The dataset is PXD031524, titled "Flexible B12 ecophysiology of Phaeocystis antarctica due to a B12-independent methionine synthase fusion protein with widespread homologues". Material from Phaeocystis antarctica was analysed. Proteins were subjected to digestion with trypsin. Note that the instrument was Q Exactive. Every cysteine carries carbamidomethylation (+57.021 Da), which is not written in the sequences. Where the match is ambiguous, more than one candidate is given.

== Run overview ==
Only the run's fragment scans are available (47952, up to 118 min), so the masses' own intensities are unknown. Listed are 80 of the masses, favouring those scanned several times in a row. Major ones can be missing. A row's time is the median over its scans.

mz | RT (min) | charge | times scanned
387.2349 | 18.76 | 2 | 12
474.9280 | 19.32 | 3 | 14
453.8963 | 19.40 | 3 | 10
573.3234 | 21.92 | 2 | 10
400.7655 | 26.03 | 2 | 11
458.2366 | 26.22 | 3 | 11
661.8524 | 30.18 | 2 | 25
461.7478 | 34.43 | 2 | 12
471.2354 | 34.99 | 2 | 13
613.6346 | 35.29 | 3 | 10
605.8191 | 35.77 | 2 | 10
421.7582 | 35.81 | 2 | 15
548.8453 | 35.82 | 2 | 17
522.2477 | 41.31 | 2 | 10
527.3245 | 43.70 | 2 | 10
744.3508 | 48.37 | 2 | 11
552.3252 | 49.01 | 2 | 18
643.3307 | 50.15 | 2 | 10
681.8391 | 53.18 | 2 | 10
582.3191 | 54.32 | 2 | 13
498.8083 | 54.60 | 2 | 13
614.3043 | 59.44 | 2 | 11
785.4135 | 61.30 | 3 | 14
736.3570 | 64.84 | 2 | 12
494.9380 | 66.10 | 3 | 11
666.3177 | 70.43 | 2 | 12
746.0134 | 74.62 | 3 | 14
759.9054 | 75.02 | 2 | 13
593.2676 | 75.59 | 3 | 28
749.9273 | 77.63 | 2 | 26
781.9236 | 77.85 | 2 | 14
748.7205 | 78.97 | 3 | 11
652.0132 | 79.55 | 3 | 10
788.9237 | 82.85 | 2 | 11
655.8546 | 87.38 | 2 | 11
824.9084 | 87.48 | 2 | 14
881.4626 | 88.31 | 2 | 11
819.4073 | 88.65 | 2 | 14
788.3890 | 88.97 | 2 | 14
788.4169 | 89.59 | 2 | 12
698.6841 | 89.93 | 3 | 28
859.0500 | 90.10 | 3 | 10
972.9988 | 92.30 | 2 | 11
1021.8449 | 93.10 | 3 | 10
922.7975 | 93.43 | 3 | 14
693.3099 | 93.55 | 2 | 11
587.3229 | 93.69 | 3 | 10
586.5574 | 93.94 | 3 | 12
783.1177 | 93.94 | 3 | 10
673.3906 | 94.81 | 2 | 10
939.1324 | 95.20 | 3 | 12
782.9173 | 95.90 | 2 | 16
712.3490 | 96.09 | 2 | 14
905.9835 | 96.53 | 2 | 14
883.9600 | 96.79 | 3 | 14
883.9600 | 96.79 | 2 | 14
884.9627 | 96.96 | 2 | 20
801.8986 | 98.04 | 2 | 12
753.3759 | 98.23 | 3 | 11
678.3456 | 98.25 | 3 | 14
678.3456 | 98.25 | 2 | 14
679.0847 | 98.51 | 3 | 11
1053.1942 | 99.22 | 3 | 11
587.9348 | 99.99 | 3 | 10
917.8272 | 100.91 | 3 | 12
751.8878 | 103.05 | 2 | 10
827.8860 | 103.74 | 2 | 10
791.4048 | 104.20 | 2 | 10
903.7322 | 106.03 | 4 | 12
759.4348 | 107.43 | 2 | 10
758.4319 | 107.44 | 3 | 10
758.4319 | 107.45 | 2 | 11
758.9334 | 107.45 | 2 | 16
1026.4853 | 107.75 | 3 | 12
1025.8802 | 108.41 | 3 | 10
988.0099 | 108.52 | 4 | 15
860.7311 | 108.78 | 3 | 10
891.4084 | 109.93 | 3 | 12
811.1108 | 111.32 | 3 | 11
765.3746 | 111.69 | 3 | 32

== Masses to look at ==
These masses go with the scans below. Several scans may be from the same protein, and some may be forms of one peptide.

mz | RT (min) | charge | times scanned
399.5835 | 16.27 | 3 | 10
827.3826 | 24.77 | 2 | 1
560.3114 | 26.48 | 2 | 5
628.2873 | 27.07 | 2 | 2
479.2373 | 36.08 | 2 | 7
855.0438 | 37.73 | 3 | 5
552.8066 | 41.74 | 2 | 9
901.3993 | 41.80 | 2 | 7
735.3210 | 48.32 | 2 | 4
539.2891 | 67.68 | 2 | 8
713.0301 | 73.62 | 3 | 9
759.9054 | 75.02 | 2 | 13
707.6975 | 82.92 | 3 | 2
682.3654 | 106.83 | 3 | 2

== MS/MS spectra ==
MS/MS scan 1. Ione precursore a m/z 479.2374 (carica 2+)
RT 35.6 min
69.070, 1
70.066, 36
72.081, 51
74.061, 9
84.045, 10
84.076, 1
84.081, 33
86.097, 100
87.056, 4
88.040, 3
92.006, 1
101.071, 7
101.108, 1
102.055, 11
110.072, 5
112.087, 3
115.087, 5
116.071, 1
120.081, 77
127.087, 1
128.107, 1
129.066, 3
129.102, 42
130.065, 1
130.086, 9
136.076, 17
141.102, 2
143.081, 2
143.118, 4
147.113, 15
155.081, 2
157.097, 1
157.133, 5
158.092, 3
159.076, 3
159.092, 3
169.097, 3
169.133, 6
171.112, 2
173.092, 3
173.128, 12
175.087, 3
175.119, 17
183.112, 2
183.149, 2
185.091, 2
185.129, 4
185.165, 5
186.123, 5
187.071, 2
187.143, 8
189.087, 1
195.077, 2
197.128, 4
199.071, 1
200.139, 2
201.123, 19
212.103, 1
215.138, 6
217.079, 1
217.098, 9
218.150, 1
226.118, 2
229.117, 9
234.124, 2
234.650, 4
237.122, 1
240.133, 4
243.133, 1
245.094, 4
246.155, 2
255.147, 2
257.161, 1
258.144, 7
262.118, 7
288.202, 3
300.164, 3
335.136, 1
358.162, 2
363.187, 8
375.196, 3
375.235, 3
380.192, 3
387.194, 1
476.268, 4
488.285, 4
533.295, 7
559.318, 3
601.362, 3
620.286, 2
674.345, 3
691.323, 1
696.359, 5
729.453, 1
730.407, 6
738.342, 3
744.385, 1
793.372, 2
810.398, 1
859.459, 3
Likeliest peptide: FNYGLSEK (prob. 99%)
Assigned peaks: imm. E-H2O (84.045), imm. K-NH3 (84.081), imm. L/I (86.097), imm. N (87.056), imm. K (101.108), imm. E (102.055), imm. F (120.081), y1-H2O (129.102), y1-NH3 (130.086), imm. Y (136.076), y1 (147.113), a2 (234.124), b2-NH3 (245.094), y2-H2O (258.144), b2 (262.118), internal NYG (335.136), y3 (363.187), y4 (476.268), y5 (533.295), y6 (696.359), y7-NH3 (793.372), y7 (810.398)

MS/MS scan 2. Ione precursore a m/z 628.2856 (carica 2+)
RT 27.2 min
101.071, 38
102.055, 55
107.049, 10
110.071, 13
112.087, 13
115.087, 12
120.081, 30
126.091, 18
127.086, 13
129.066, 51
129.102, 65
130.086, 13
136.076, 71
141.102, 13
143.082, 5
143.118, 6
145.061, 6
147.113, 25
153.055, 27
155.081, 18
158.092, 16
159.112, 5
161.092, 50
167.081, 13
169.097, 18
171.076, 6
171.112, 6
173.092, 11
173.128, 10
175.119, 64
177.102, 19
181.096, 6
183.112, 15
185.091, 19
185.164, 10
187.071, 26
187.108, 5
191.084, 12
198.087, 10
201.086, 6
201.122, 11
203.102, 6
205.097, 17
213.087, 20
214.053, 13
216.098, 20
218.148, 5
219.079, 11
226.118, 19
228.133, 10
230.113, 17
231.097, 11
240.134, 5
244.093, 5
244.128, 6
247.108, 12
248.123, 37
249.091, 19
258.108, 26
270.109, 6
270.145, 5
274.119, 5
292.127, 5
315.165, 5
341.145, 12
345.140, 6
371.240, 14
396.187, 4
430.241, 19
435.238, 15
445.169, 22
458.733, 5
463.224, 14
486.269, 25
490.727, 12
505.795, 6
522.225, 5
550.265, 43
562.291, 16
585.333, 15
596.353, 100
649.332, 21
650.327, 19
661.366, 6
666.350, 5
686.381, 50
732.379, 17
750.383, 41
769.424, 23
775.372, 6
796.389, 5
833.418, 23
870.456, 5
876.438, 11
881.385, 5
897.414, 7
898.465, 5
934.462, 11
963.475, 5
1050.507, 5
Likeliest peptide: AGETM[Oxidation]TVDLM[Oxidation]R (prob. 99%)
Assigned peaks: a2 (101.071), imm. E (102.055), imm. R-NH3 (112.087), b2 (129.066), y1-NH3 (158.092), y1 (175.119), a3 (230.113), b3 (258.108), b4-H2O (341.145), y3-CH4SO (371.240), y3 (435.238), y4-CH4SO (486.269), y8-H2O^2 (490.727), y4 (550.265), y5-CH4SO (585.333), y5 (649.332), y6-CH4SO (686.381), y6 (750.383), y7-CH4SO (833.418), y7 (897.414), y8-CH4SO (934.462)

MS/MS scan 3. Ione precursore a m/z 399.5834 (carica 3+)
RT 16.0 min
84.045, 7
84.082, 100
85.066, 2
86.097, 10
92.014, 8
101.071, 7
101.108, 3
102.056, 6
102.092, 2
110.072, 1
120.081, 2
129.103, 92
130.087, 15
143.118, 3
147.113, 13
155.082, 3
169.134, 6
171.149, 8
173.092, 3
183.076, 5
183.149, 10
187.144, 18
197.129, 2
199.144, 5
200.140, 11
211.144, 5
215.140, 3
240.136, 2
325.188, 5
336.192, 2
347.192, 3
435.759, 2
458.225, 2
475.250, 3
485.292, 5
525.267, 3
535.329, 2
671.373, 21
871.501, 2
Likeliest peptide: KVVAKPVQAEK (prob. 99%)
Assigned peaks: imm. E-H2O (84.045), imm. K-NH3 (84.082), imm. Q (101.071), a1 (101.108), imm. E (102.056), y1-H2O (129.103), y1-NH3 (130.087), y1 (147.113), b2-NH3 (211.144), y6^2 (336.192), y3 (347.192), y8^2 (435.759), y4-NH3 (458.225), y4 (475.250), y9^2 (485.292), y6 (671.373)

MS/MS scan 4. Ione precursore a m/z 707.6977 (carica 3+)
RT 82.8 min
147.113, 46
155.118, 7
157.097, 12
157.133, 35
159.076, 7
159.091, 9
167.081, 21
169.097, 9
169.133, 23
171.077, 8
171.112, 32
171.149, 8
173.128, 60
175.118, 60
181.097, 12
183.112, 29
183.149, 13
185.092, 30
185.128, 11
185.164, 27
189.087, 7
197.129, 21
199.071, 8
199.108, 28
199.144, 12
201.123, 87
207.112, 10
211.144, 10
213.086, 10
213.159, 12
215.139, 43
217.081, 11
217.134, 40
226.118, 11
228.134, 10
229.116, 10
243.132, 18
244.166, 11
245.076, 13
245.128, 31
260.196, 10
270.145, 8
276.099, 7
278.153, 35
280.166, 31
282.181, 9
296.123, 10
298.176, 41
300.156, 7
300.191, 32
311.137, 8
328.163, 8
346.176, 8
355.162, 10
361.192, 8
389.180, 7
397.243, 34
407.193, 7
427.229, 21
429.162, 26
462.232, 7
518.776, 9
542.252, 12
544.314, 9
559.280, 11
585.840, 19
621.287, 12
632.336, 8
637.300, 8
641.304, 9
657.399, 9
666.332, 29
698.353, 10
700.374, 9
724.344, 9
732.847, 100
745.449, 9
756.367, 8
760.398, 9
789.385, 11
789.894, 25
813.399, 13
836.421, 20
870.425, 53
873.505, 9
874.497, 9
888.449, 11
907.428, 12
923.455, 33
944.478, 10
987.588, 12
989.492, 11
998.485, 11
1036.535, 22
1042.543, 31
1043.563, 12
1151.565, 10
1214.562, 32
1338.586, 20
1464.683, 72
Likeliest peptide: FPTVVLPSEDLSSKVDEMK (prob. 99%)
Assigned peaks: y1 (147.113), a2 (217.134), b2 (245.128), y2 (278.153), internal PTV-H2O (280.166), internal TVV-H2O (282.181), internal PTV (298.176), internal TVV (300.191), b3-H2O (328.163), b3 (346.176), y3-H2O (389.180), internal PTVV (397.243), y3 (407.193), b4-H2O (427.229), internal PSED (429.162), y8^2 (462.232), y9^2 (518.776), b5 (544.314), y5 (621.287), b6 (657.399), y13-NH3^2 (724.344), y13^2 (732.847), y14^2 (789.385), y7 (836.421), y16^2 (888.449), y8 (923.455), y9 (1036.535), y10 (1151.565), y13 (1464.683)

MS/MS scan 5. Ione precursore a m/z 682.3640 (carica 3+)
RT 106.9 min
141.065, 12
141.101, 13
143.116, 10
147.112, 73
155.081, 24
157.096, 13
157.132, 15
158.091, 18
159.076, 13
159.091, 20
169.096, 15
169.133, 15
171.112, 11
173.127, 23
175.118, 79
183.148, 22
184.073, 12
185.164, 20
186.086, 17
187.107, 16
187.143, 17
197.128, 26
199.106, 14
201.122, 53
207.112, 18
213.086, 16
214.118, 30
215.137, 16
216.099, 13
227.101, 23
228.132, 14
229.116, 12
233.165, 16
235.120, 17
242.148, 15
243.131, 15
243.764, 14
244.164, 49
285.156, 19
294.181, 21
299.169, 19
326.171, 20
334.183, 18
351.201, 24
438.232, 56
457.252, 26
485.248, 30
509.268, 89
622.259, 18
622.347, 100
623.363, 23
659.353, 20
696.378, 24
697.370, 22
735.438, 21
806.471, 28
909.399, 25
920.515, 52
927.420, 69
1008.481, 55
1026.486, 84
Likeliest peptide: AYLHPEESVVNALLASGFK (prob. 99%)
Assigned peaks: internal AS-H2O (141.065), y1 (147.112), internal NA-CO (158.091), internal AS (159.076), internal SV-H2O (169.096), internal NA (186.086), internal SV (187.107), internal PE-CO (199.106), a2 (207.112), internal VN (214.118), internal ASG (216.099), internal PE (227.101), b4^2 (243.131), internal VNA (285.156), y2 (294.181), internal NAL (299.169), y3 (351.201), y4 (438.232), a4 (457.252), b4 (485.248), y5 (509.268), y6 (622.347), y13-NH3^2 (659.353), y7 (735.438), y8 (806.471), b8-H2O (909.399), y9 (920.515), b8 (927.420), b9-H2O (1008.481), b9 (1026.486)

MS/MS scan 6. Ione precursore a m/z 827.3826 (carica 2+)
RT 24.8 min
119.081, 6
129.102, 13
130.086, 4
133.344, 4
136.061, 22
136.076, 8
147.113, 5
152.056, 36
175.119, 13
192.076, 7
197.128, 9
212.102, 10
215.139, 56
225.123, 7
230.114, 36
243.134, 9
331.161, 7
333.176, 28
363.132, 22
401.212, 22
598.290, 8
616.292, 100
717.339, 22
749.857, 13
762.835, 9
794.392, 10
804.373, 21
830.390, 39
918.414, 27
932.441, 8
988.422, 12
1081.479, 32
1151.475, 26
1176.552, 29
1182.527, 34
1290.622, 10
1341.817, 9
Likeliest peptide: EITQTYNSTPADGEK (prob. 99%)
Assigned peaks: y1-H2O (129.102), y1-NH3 (130.086), imm. Y (136.076), y1 (147.113), internal TQ-H2O (212.102), a2 (215.139), b2-H2O (225.123), internal TQ (230.114), b2 (243.134), internal TQT (331.161), y3 (333.176), y6-H2O (598.290), y6 (616.292), y7 (717.339), y8 (804.373), y9 (918.414), y10 (1081.479), y11 (1182.527)

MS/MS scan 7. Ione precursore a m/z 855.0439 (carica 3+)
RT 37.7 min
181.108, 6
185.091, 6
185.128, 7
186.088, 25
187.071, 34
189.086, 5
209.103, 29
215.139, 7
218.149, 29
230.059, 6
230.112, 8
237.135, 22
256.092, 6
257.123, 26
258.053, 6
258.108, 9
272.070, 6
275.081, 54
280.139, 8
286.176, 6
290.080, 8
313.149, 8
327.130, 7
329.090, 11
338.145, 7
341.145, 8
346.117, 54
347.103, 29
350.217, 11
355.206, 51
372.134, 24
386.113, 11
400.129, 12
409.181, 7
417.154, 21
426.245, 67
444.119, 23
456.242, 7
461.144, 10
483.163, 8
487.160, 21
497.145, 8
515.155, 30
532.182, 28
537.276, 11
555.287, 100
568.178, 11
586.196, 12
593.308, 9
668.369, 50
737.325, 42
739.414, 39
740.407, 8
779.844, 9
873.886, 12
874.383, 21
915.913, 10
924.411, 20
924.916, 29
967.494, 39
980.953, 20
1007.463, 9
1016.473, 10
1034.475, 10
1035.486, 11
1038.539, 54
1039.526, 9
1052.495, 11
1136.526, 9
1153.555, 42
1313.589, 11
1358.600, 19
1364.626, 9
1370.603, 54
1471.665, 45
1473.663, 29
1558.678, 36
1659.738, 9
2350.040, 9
Likeliest peptide: GECNAALTSTSTGCDANNAIEAHAK (prob. 99%)
Assigned peaks: internal AH-CO (181.108), internal AL (185.128), internal NA (186.088), b2 (187.071), internal TS (189.086), internal AH (209.103), internal LT (215.139), y2 (218.149), internal NAA (257.123), internal EC-H2O (272.070), internal CN (275.081), internal AHA (280.139), internal ALT (286.176), internal EC (290.080), b3-H2O (329.090), internal EAH (338.145), internal CNA (346.117), b3 (347.103), y3 (355.206), internal EAHA (409.181), internal CNAA (417.154), y4 (426.245), b4-NH3 (444.119), b4 (461.144), b5-NH3 (515.155), b5 (532.182), y5-H2O (537.276), y5 (555.287), b6-NH3 (586.196), y6 (668.369), y7 (739.414), y15^2 (779.844), y17^2 (873.886), y17^2 iso1 (874.383), y18^2 (924.411), y18^2 iso1 (924.916), y9 (967.494), y19^2 (980.953), y20-H2O^2 (1007.463), y20^2 (1016.473), y10 (1038.539), y11-NH3 (1136.526), y11 (1153.555), y12 (1313.589), y13 (1370.603), y14 (1471.665), y15 (1558.678), y16 (1659.738)

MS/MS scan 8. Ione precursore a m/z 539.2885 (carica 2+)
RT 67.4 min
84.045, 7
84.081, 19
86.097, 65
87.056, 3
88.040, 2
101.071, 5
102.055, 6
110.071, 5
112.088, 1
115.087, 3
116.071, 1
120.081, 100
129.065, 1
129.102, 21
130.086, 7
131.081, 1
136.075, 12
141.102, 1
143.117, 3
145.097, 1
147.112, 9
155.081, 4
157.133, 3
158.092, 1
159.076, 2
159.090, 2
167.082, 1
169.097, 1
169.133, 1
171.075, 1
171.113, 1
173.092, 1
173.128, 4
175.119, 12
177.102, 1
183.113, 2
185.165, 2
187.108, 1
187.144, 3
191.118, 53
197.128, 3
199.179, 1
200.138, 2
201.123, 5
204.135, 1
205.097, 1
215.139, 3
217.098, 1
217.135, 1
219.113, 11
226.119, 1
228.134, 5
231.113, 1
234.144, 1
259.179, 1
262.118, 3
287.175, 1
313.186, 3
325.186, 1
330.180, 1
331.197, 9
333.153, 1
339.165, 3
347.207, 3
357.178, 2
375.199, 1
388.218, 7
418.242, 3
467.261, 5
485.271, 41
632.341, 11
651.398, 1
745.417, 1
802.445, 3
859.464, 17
Likeliest peptide: AFGGLFPGPSK (prob. 99%)
Assigned peaks: imm. K-NH3 (84.081), imm. L/I (86.097), imm. F (120.081), y1-H2O (129.102), y1-NH3 (130.086), internal GL-CO (143.117), y1 (147.112), internal PG (155.081), internal GL (171.113), internal FG-CO (177.102), a2 (191.118), internal FG (205.097), b2 (219.113), internal GGL (228.134), y2 (234.144), internal FGG (262.118), y3-H2O (313.186), y3 (331.197), b4 (333.153), internal PGPS (339.165), y4 (388.218), y5-H2O (467.261), y5 (485.271), y6 (632.341), y7 (745.417), y8 (802.445), y9 (859.464)

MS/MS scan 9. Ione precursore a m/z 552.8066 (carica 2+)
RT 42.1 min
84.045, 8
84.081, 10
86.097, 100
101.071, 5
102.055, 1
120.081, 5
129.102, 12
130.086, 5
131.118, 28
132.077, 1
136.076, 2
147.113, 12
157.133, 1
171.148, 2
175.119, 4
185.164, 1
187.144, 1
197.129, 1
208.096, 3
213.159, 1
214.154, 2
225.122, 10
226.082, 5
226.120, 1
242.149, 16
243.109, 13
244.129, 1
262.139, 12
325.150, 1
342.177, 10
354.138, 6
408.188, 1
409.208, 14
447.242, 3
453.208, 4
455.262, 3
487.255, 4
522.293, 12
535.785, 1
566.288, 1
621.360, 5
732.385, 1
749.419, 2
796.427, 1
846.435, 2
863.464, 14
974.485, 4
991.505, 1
Likeliest peptide: LQNQVLFDK (prob. 99%)
Assigned peaks: imm. Q-NH3 (84.045), imm. K-NH3 (84.081), imm. L/I (86.097), imm. Q (101.071), imm. F (120.081), y1-H2O (129.102), y1-NH3 (130.086), y1 (147.113), internal VL-CO (185.164), internal VL (213.159), a2 (214.154), b2-NH3 (225.122), b2 (242.149), internal QN (243.109), y2-H2O (244.129), y2 (262.139), internal NQV (342.177), y3 (409.208), internal NQVL (455.262), y8-H2O^2 (487.255), y4 (522.293), b5-NH3 (566.288), y5 (621.360), y6-NH3 (732.385), y6 (749.419), y7-NH3 (846.435), y7 (863.464), y8-NH3 (974.485)

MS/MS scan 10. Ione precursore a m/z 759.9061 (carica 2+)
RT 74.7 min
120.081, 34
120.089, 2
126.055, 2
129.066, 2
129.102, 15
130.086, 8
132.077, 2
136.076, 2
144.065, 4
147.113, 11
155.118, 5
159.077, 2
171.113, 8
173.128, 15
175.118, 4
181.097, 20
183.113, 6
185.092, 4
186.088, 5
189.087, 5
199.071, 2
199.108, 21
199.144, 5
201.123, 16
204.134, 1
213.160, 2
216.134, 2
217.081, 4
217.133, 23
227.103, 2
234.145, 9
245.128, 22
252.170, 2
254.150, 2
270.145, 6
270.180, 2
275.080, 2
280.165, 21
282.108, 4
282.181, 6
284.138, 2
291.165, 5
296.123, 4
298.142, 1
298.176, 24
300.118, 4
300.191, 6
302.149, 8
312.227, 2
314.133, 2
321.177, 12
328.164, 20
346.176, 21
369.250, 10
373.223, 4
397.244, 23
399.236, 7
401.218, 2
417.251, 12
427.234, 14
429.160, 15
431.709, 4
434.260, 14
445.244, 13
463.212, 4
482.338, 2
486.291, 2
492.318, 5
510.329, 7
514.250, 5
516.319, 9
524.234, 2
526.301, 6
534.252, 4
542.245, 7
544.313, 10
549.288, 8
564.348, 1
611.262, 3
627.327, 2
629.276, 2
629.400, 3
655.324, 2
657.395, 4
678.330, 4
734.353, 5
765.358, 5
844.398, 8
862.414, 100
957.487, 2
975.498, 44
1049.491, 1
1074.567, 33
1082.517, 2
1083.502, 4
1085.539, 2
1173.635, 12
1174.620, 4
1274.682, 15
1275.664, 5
Against scan 4, the neutral mass is about 602.27 Da lighter. Shared peaks include that scan's b2, b3, b5, b6 and y1. Moved by the same mass: scan 4's y7 to 234.145 (y2 here), y8 to 321.177 (y3 here), y9 to 434.260 (y4 here), y10 to 549.288 (y5 here), y13 to 862.414 (y8 here).
Likeliest peptide: FPTVVLPSEDLSSK (prob. 99%)
Assigned peaks: imm. F (120.081), y1-H2O (129.102), y1-NH3 (130.086), y1 (147.113), internal PT-CO (171.113), internal TV-CO (173.128), internal PT-H2O (181.097), internal TV-H2O (183.113), internal PS (185.092), internal SE-CO (189.087), internal SE-H2O (199.071), internal PT (199.108), internal VV (199.144), internal TV (201.123), internal VL (213.160), y2-H2O (216.134), internal SE (217.081), a2 (217.133), y2 (234.145), b2 (245.128), internal PTV-H2O (280.165), internal TVV-H2O (282.181), internal PSE-H2O (296.123), internal PTV (298.176), internal TVV (300.191), internal VVL (312.227), internal PSE (314.133), y3 (321.177), b3-H2O (328.164), b3 (346.176), internal PTVV (397.244), a4 (417.251), b4-H2O (427.234), internal PSED (429.160), y8^2 (431.709), y4 (434.260), b4 (445.244), internal PTVVL (510.329), a5 (516.319), b5-H2O (526.301), internal PSEDL (542.245), b5 (544.313), y5 (549.288), internal PSEDLS (629.276), a6 (629.400), b6 (657.395), y6 (678.330), y7 (765.358), y8-H2O (844.398), y8 (862.414), y9-H2O (957.487), y9 (975.498), y10 (1074.567), y11 (1173.635), y12 (1274.682)

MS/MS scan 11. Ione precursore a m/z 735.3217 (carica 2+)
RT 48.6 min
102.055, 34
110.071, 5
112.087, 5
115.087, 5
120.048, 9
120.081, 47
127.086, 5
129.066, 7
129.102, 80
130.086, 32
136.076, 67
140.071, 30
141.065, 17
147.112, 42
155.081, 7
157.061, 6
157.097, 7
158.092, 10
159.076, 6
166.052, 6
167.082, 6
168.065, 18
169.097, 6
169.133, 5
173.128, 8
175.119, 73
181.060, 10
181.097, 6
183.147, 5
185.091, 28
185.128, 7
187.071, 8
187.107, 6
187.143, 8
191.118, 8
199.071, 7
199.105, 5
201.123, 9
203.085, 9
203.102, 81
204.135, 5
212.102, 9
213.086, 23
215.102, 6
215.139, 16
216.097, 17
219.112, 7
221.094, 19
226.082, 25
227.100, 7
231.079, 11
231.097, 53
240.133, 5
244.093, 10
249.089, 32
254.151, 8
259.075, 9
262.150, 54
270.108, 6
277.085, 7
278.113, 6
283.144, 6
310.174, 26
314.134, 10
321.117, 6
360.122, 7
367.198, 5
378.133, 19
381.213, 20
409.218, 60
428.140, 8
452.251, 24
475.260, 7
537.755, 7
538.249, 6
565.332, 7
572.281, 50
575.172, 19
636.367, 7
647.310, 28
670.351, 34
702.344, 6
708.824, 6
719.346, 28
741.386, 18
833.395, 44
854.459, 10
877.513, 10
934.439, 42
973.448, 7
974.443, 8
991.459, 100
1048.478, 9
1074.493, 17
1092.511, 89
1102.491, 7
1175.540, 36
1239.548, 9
Likeliest peptide: TEM[Oxidation]TGTNFYFSR (prob. 99%)
Assigned peaks: imm. E (102.055), imm. R-NH3 (112.087), imm. F (120.081), imm. Y (136.076), internal TG-H2O (141.065), y1-NH3 (158.092), internal TG (159.076), y1 (175.119), a2 (203.102), b2-H2O (213.086), internal TN (216.097), internal M[Oxidation]T-CO (221.094), internal M[Oxidation]T-H2O (231.079), b2 (231.097), internal M[Oxidation]T (249.089), internal EM[Oxidation]-H2O (259.075), y2 (262.150), internal EM[Oxidation] (277.085), b3-CH4SO (314.134), b3-H2O (360.122), b3 (378.133), y3 (409.218), y9-H2O^2 (537.755), y9-NH3^2 (538.249), y4 (572.281), y5 (719.346), y6 (833.395), y7 (934.439), y8-H2O (973.448), y8-NH3 (974.443), y8 (991.459), y9-H2O (1074.493), y9 (1092.511), y10-CH4SO (1175.540), y10 (1239.548)
Likely co-fragmented peptide: ENSDM[Oxidation]LQAIAAYK (2+, m/z 735.35): y1 (147.112), b2 (244.093), y2 (310.174), y3 (381.213), y4 (452.251), y5 (565.332), y6 (636.367), y8 (877.513)

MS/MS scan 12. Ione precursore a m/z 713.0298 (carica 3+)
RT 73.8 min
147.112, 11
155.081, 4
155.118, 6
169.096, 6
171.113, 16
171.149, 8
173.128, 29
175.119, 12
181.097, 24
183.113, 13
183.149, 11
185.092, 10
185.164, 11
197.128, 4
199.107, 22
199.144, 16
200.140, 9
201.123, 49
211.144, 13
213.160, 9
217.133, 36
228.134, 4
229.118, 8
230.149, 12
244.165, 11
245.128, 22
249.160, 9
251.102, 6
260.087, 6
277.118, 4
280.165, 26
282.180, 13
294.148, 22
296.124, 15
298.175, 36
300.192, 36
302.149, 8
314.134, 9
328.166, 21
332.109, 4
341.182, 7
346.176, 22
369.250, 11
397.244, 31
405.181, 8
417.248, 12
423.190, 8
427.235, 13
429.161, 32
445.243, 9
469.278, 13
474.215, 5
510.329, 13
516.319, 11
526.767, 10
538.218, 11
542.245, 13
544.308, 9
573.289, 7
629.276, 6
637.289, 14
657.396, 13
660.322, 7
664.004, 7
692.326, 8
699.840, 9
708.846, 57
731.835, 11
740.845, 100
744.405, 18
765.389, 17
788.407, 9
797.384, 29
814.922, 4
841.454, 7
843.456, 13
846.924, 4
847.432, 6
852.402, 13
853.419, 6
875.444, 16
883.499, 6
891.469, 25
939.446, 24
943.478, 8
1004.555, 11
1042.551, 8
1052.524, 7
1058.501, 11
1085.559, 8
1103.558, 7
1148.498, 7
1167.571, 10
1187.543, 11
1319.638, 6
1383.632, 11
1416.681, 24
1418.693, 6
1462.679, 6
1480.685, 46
Relative to scan 4, this peptide measures about 16.00 Da heavier. Recurring here: that scan's b2, b3, b5, b6 and y1. Shifted by that mass: scan 4's y2 to 294.148, y3 to 423.190, y5 to 637.289, y7 to 852.402, y8 to 939.446.
Likeliest peptide: FPTVVLPSEDLSSKVDEM[Oxidation]K (prob. 99%)
Assigned peaks: y1 (147.112), a2 (217.133), y2-CH4SO (230.149), b2 (245.128), y2-NH3 (277.118), internal PTV-H2O (280.165), internal TVV-H2O (282.180), y2 (294.148), internal PSE-H2O (296.124), internal PTV (298.175), internal TVV (300.192), internal PSE (314.134), b3-H2O (328.166), internal SED (332.109), b3 (346.176), internal PTVV (397.244), y3-H2O (405.181), a4 (417.248), y3 (423.190), b4-H2O (427.235), internal PSED (429.161), b4 (445.243), internal PTVVL (510.329), a5 (516.319), y9^2 (526.767), y4 (538.218), internal PSEDL (542.245), b5 (544.308), y5-CH4SO (573.289), internal PSEDLS (629.276), y5 (637.289), b6 (657.396), y12-CH4SO^2 (660.322), y18^3 (664.004), y12^2 (692.326), y13-CH4SO^2 (708.846), y13-H2O^2 (731.835), y13^2 (740.845), y6 (765.389), y14^2 (797.384), y15-CH4SO^2 (814.922), y15^2 (846.924), y15^2 iso1 (847.432), y7 (852.402), y8-CH4SO (875.444), y8 (939.446), y9 (1052.524), b10 (1085.559), y10-CH4SO (1103.558), y10 (1167.571), y12-CH4SO (1319.638), y12 (1383.632), y13-CH4SO (1416.681), y13-H2O (1462.679), y13 (1480.685)

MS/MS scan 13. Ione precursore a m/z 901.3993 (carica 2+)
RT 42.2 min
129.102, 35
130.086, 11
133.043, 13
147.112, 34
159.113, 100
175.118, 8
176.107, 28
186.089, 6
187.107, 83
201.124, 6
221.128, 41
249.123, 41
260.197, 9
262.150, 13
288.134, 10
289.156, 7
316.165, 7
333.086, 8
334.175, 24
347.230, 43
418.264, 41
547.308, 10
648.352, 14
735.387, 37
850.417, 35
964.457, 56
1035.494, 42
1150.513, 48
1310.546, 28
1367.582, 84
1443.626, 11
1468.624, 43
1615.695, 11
Likeliest peptide: SVFTGCDANDSTEASLK (prob. 99%)
Assigned peaks: y1-H2O (129.102), y1-NH3 (130.086), imm. C(cam) (133.043), y1 (147.112), a2 (159.113), internal AN (186.089), b2 (187.107), internal SL (201.124), internal FT-CO (221.128), internal FT (249.123), y2 (260.197), b3-H2O (316.165), internal GCD (333.086), b3 (334.175), y3 (347.230), y4 (418.264), y5 (547.308), y6 (648.352), y7 (735.387), y8 (850.417), y9 (964.457), y10 (1035.494), y11 (1150.513), y12 (1310.546), y13 (1367.582), y14 (1468.624), y15 (1615.695)

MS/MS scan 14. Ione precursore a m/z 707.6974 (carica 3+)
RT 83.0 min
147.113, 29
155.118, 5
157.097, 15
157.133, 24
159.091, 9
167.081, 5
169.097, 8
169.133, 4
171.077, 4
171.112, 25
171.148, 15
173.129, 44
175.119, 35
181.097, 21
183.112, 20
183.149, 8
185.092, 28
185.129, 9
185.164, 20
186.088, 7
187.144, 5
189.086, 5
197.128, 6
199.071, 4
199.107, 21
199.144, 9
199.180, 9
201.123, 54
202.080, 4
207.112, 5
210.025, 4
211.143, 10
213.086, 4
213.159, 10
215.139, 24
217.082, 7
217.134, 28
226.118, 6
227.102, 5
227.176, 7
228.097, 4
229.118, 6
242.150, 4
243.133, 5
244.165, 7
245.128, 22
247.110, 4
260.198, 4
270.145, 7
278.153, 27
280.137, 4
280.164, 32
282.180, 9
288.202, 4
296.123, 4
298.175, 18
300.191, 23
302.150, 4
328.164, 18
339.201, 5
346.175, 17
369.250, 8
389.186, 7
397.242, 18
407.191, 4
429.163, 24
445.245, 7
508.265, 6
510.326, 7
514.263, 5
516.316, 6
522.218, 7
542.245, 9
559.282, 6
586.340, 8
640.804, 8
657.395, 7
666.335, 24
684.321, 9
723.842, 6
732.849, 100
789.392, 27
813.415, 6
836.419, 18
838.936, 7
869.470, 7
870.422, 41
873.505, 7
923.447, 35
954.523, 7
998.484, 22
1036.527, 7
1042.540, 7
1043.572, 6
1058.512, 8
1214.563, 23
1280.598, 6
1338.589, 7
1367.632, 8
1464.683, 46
The same precursor as scan 4 and at about the same time. Shared peaks include scan 4's y2, y3, y7, y8, y9, y13, y13^2 and y14^2.
Likeliest peptide: FPTVVLPSEDLSSKVDEMK (prob. 99%)
Assigned peaks: y1 (147.113), a2 (217.134), b2 (245.128), y2 (278.153), internal PTV-H2O (280.164), internal TVV-H2O (282.180), internal PTV (298.175), internal TVV (300.191), b3-H2O (328.164), b3 (346.175), y3-H2O (389.186), internal PTVV (397.242), y3 (407.191), internal PSED (429.163), b4 (445.245), internal PTVVL (510.326), y4 (522.218), internal PSEDL (542.245), y11^2 (640.804), b6 (657.395), y12^2 (684.321), y13-H2O^2 (723.842), y13^2 (732.849), y14^2 (789.392), y7 (836.419), y15^2 (838.936), y8 (923.447), y9 (1036.527), y11 (1280.598), y12 (1367.632), y13 (1464.683)

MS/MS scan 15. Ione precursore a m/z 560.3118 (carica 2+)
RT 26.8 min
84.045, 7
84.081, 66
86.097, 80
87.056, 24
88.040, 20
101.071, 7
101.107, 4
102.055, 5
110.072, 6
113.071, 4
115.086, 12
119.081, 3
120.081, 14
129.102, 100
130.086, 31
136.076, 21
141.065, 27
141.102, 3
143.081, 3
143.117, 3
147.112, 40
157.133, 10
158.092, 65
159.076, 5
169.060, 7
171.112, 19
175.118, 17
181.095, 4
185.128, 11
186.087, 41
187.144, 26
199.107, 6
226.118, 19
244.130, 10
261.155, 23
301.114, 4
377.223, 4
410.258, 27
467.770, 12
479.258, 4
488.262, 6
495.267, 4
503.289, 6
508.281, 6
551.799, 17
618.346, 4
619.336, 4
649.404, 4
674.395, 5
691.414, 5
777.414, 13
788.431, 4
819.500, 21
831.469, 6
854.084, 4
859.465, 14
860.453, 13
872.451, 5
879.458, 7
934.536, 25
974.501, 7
Likeliest peptide: NADGLK[Trimethyl]AFNK (prob. 90%)
Assigned peaks: imm. K-NH3 (84.081), imm. L/I (86.097), a1 (87.056), imm. D (88.040), imm. K (101.107), imm. F (120.081), y1-H2O (129.102), y1-NH3 (130.086), internal GL-CO (143.117), y1 (147.112), a2 (158.092), b2-NH3 (169.060), internal GL (171.112), b2 (186.087), y2-NH3 (244.130), y2 (261.155), b3 (301.114), y7^2 (410.258), y8^2 (467.770), y4 (479.258), y9^2 (503.289), precursor-NH3^2 (551.799), y5 (649.404), y7 (819.500), a8 (831.469), b8 (859.465), y8 (934.536)

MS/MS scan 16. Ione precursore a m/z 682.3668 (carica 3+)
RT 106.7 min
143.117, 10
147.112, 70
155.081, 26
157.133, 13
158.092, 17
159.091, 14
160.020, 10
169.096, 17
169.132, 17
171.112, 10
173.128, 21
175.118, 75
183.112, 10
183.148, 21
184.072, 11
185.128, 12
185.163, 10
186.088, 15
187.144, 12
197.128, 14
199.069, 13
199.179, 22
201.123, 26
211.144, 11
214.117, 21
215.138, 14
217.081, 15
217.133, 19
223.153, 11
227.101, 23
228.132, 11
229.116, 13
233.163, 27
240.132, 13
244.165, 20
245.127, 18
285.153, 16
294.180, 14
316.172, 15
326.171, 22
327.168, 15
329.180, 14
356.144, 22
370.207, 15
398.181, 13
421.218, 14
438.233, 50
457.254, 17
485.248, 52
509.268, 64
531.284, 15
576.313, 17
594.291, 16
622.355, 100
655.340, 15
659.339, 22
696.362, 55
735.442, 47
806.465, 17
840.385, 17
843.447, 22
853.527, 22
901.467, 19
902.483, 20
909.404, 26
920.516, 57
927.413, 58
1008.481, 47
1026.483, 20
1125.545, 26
The same precursor as scan 5 and at about the same time. Shared peaks include scan 5's y1, y2, y4, y5, y6, y7, y8 and y9.
Likeliest peptide: AYLHPEESVVNALLASGFK (prob. 90%)
Assigned peaks: y1 (147.112), internal AL-CO (157.133), internal NA-CO (158.092), internal AL (185.128), internal NA (186.088), internal ES-H2O (199.069), internal VN (214.117), internal ES (217.081), internal PE (227.101), internal VNA (285.153), y2 (294.180), internal LASG (329.180), internal PEE (356.144), y4 (438.233), a4 (457.254), b4 (485.248), y5 (509.268), y6 (622.355), y7 (735.442), y8 (806.465), b7 (840.385), b8-H2O (909.404), y9 (920.516), b8 (927.413), b9-H2O (1008.481), b9 (1026.483), b10 (1125.545)

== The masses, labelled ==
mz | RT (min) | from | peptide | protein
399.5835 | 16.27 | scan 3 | KVVAKPVQAEK | Large ribosomal subunit protein eL24-related N-terminal domain-containing protein (A0A7S0EZX2)
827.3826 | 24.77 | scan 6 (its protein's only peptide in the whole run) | EITQTYNSTPADGEK | Core Histone H2A/H2B/H3 domain-containing protein (A0A7S0ES51) (rests on one peptide)
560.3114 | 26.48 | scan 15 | NADGLK[Trimethyl]AFNK | Ribosomal protein (A0A7S0F5E8)
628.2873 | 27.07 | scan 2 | AGETM[Oxidation]TVDLM[Oxidation]R | ATP-grasp domain-containing protein (A0A7S0H792)
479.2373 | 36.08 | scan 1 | FNYGLSEK | rps4
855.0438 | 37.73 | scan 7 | GECNAALTSTSTGCDANNAIEAHAK | Uncharacterized protein (A0A7S0E964)
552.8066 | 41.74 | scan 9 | LQNQVLFDK | 40S ribosomal protein S25 (A0A7S0HUB8)
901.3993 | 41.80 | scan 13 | SVFTGCDANDSTEASLK | Uncharacterized protein (A0A7S0E964)
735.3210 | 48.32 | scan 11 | TEM[Oxidation]TGTNFYFSR | Magnesium-protoporphyrin IX methyltransferase C-terminal domain-containing protein (A0A7S0HX88)
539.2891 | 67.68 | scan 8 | AFGGLFPGPSK | Magnesium-protoporphyrin IX methyltransferase C-terminal domain-containing protein (A0A7S0HX88)
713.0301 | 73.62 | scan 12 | FPTVVLPSEDLSSKVDEM[Oxidation]K | Ribosomal protein (A0A7S0F5E8)
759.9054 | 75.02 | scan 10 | FPTVVLPSEDLSSK | Ribosomal protein (A0A7S0F5E8)
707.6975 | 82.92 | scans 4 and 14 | FPTVVLPSEDLSSKVDEMK | Ribosomal protein (A0A7S0F5E8)
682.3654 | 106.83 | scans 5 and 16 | AYLHPEESVVNALLASGFK | Magnesium-protoporphyrin IX methyltransferase C-terminal domain-containing protein (A0A7S0HX88)

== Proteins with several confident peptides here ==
- Scans 4, 10, 12, 14 and 15: 3 peptides of Ribosomal protein (PANT1444_LOCUS17041, A0A7S0F5E8). These scans cover residues 98-107 and 146-164 of its 229 residues.
- Scans 5, 8, 11 and 16: 3 peptides of Magnesium-protoporphyrin IX methyltransferase C-terminal domain-containing protein (PANT1444_LOCUS17697, A0A7S0HX88). These scans cover residues 218-228, 232-250 and 254-265 of its 274 residues.
- Scans 7 and 13: 2 peptides of Uncharacterized protein (PANT1444_LOCUS5623, A0A7S0E964). These scans cover residues 256-272 and 341-365 of its 479 residues.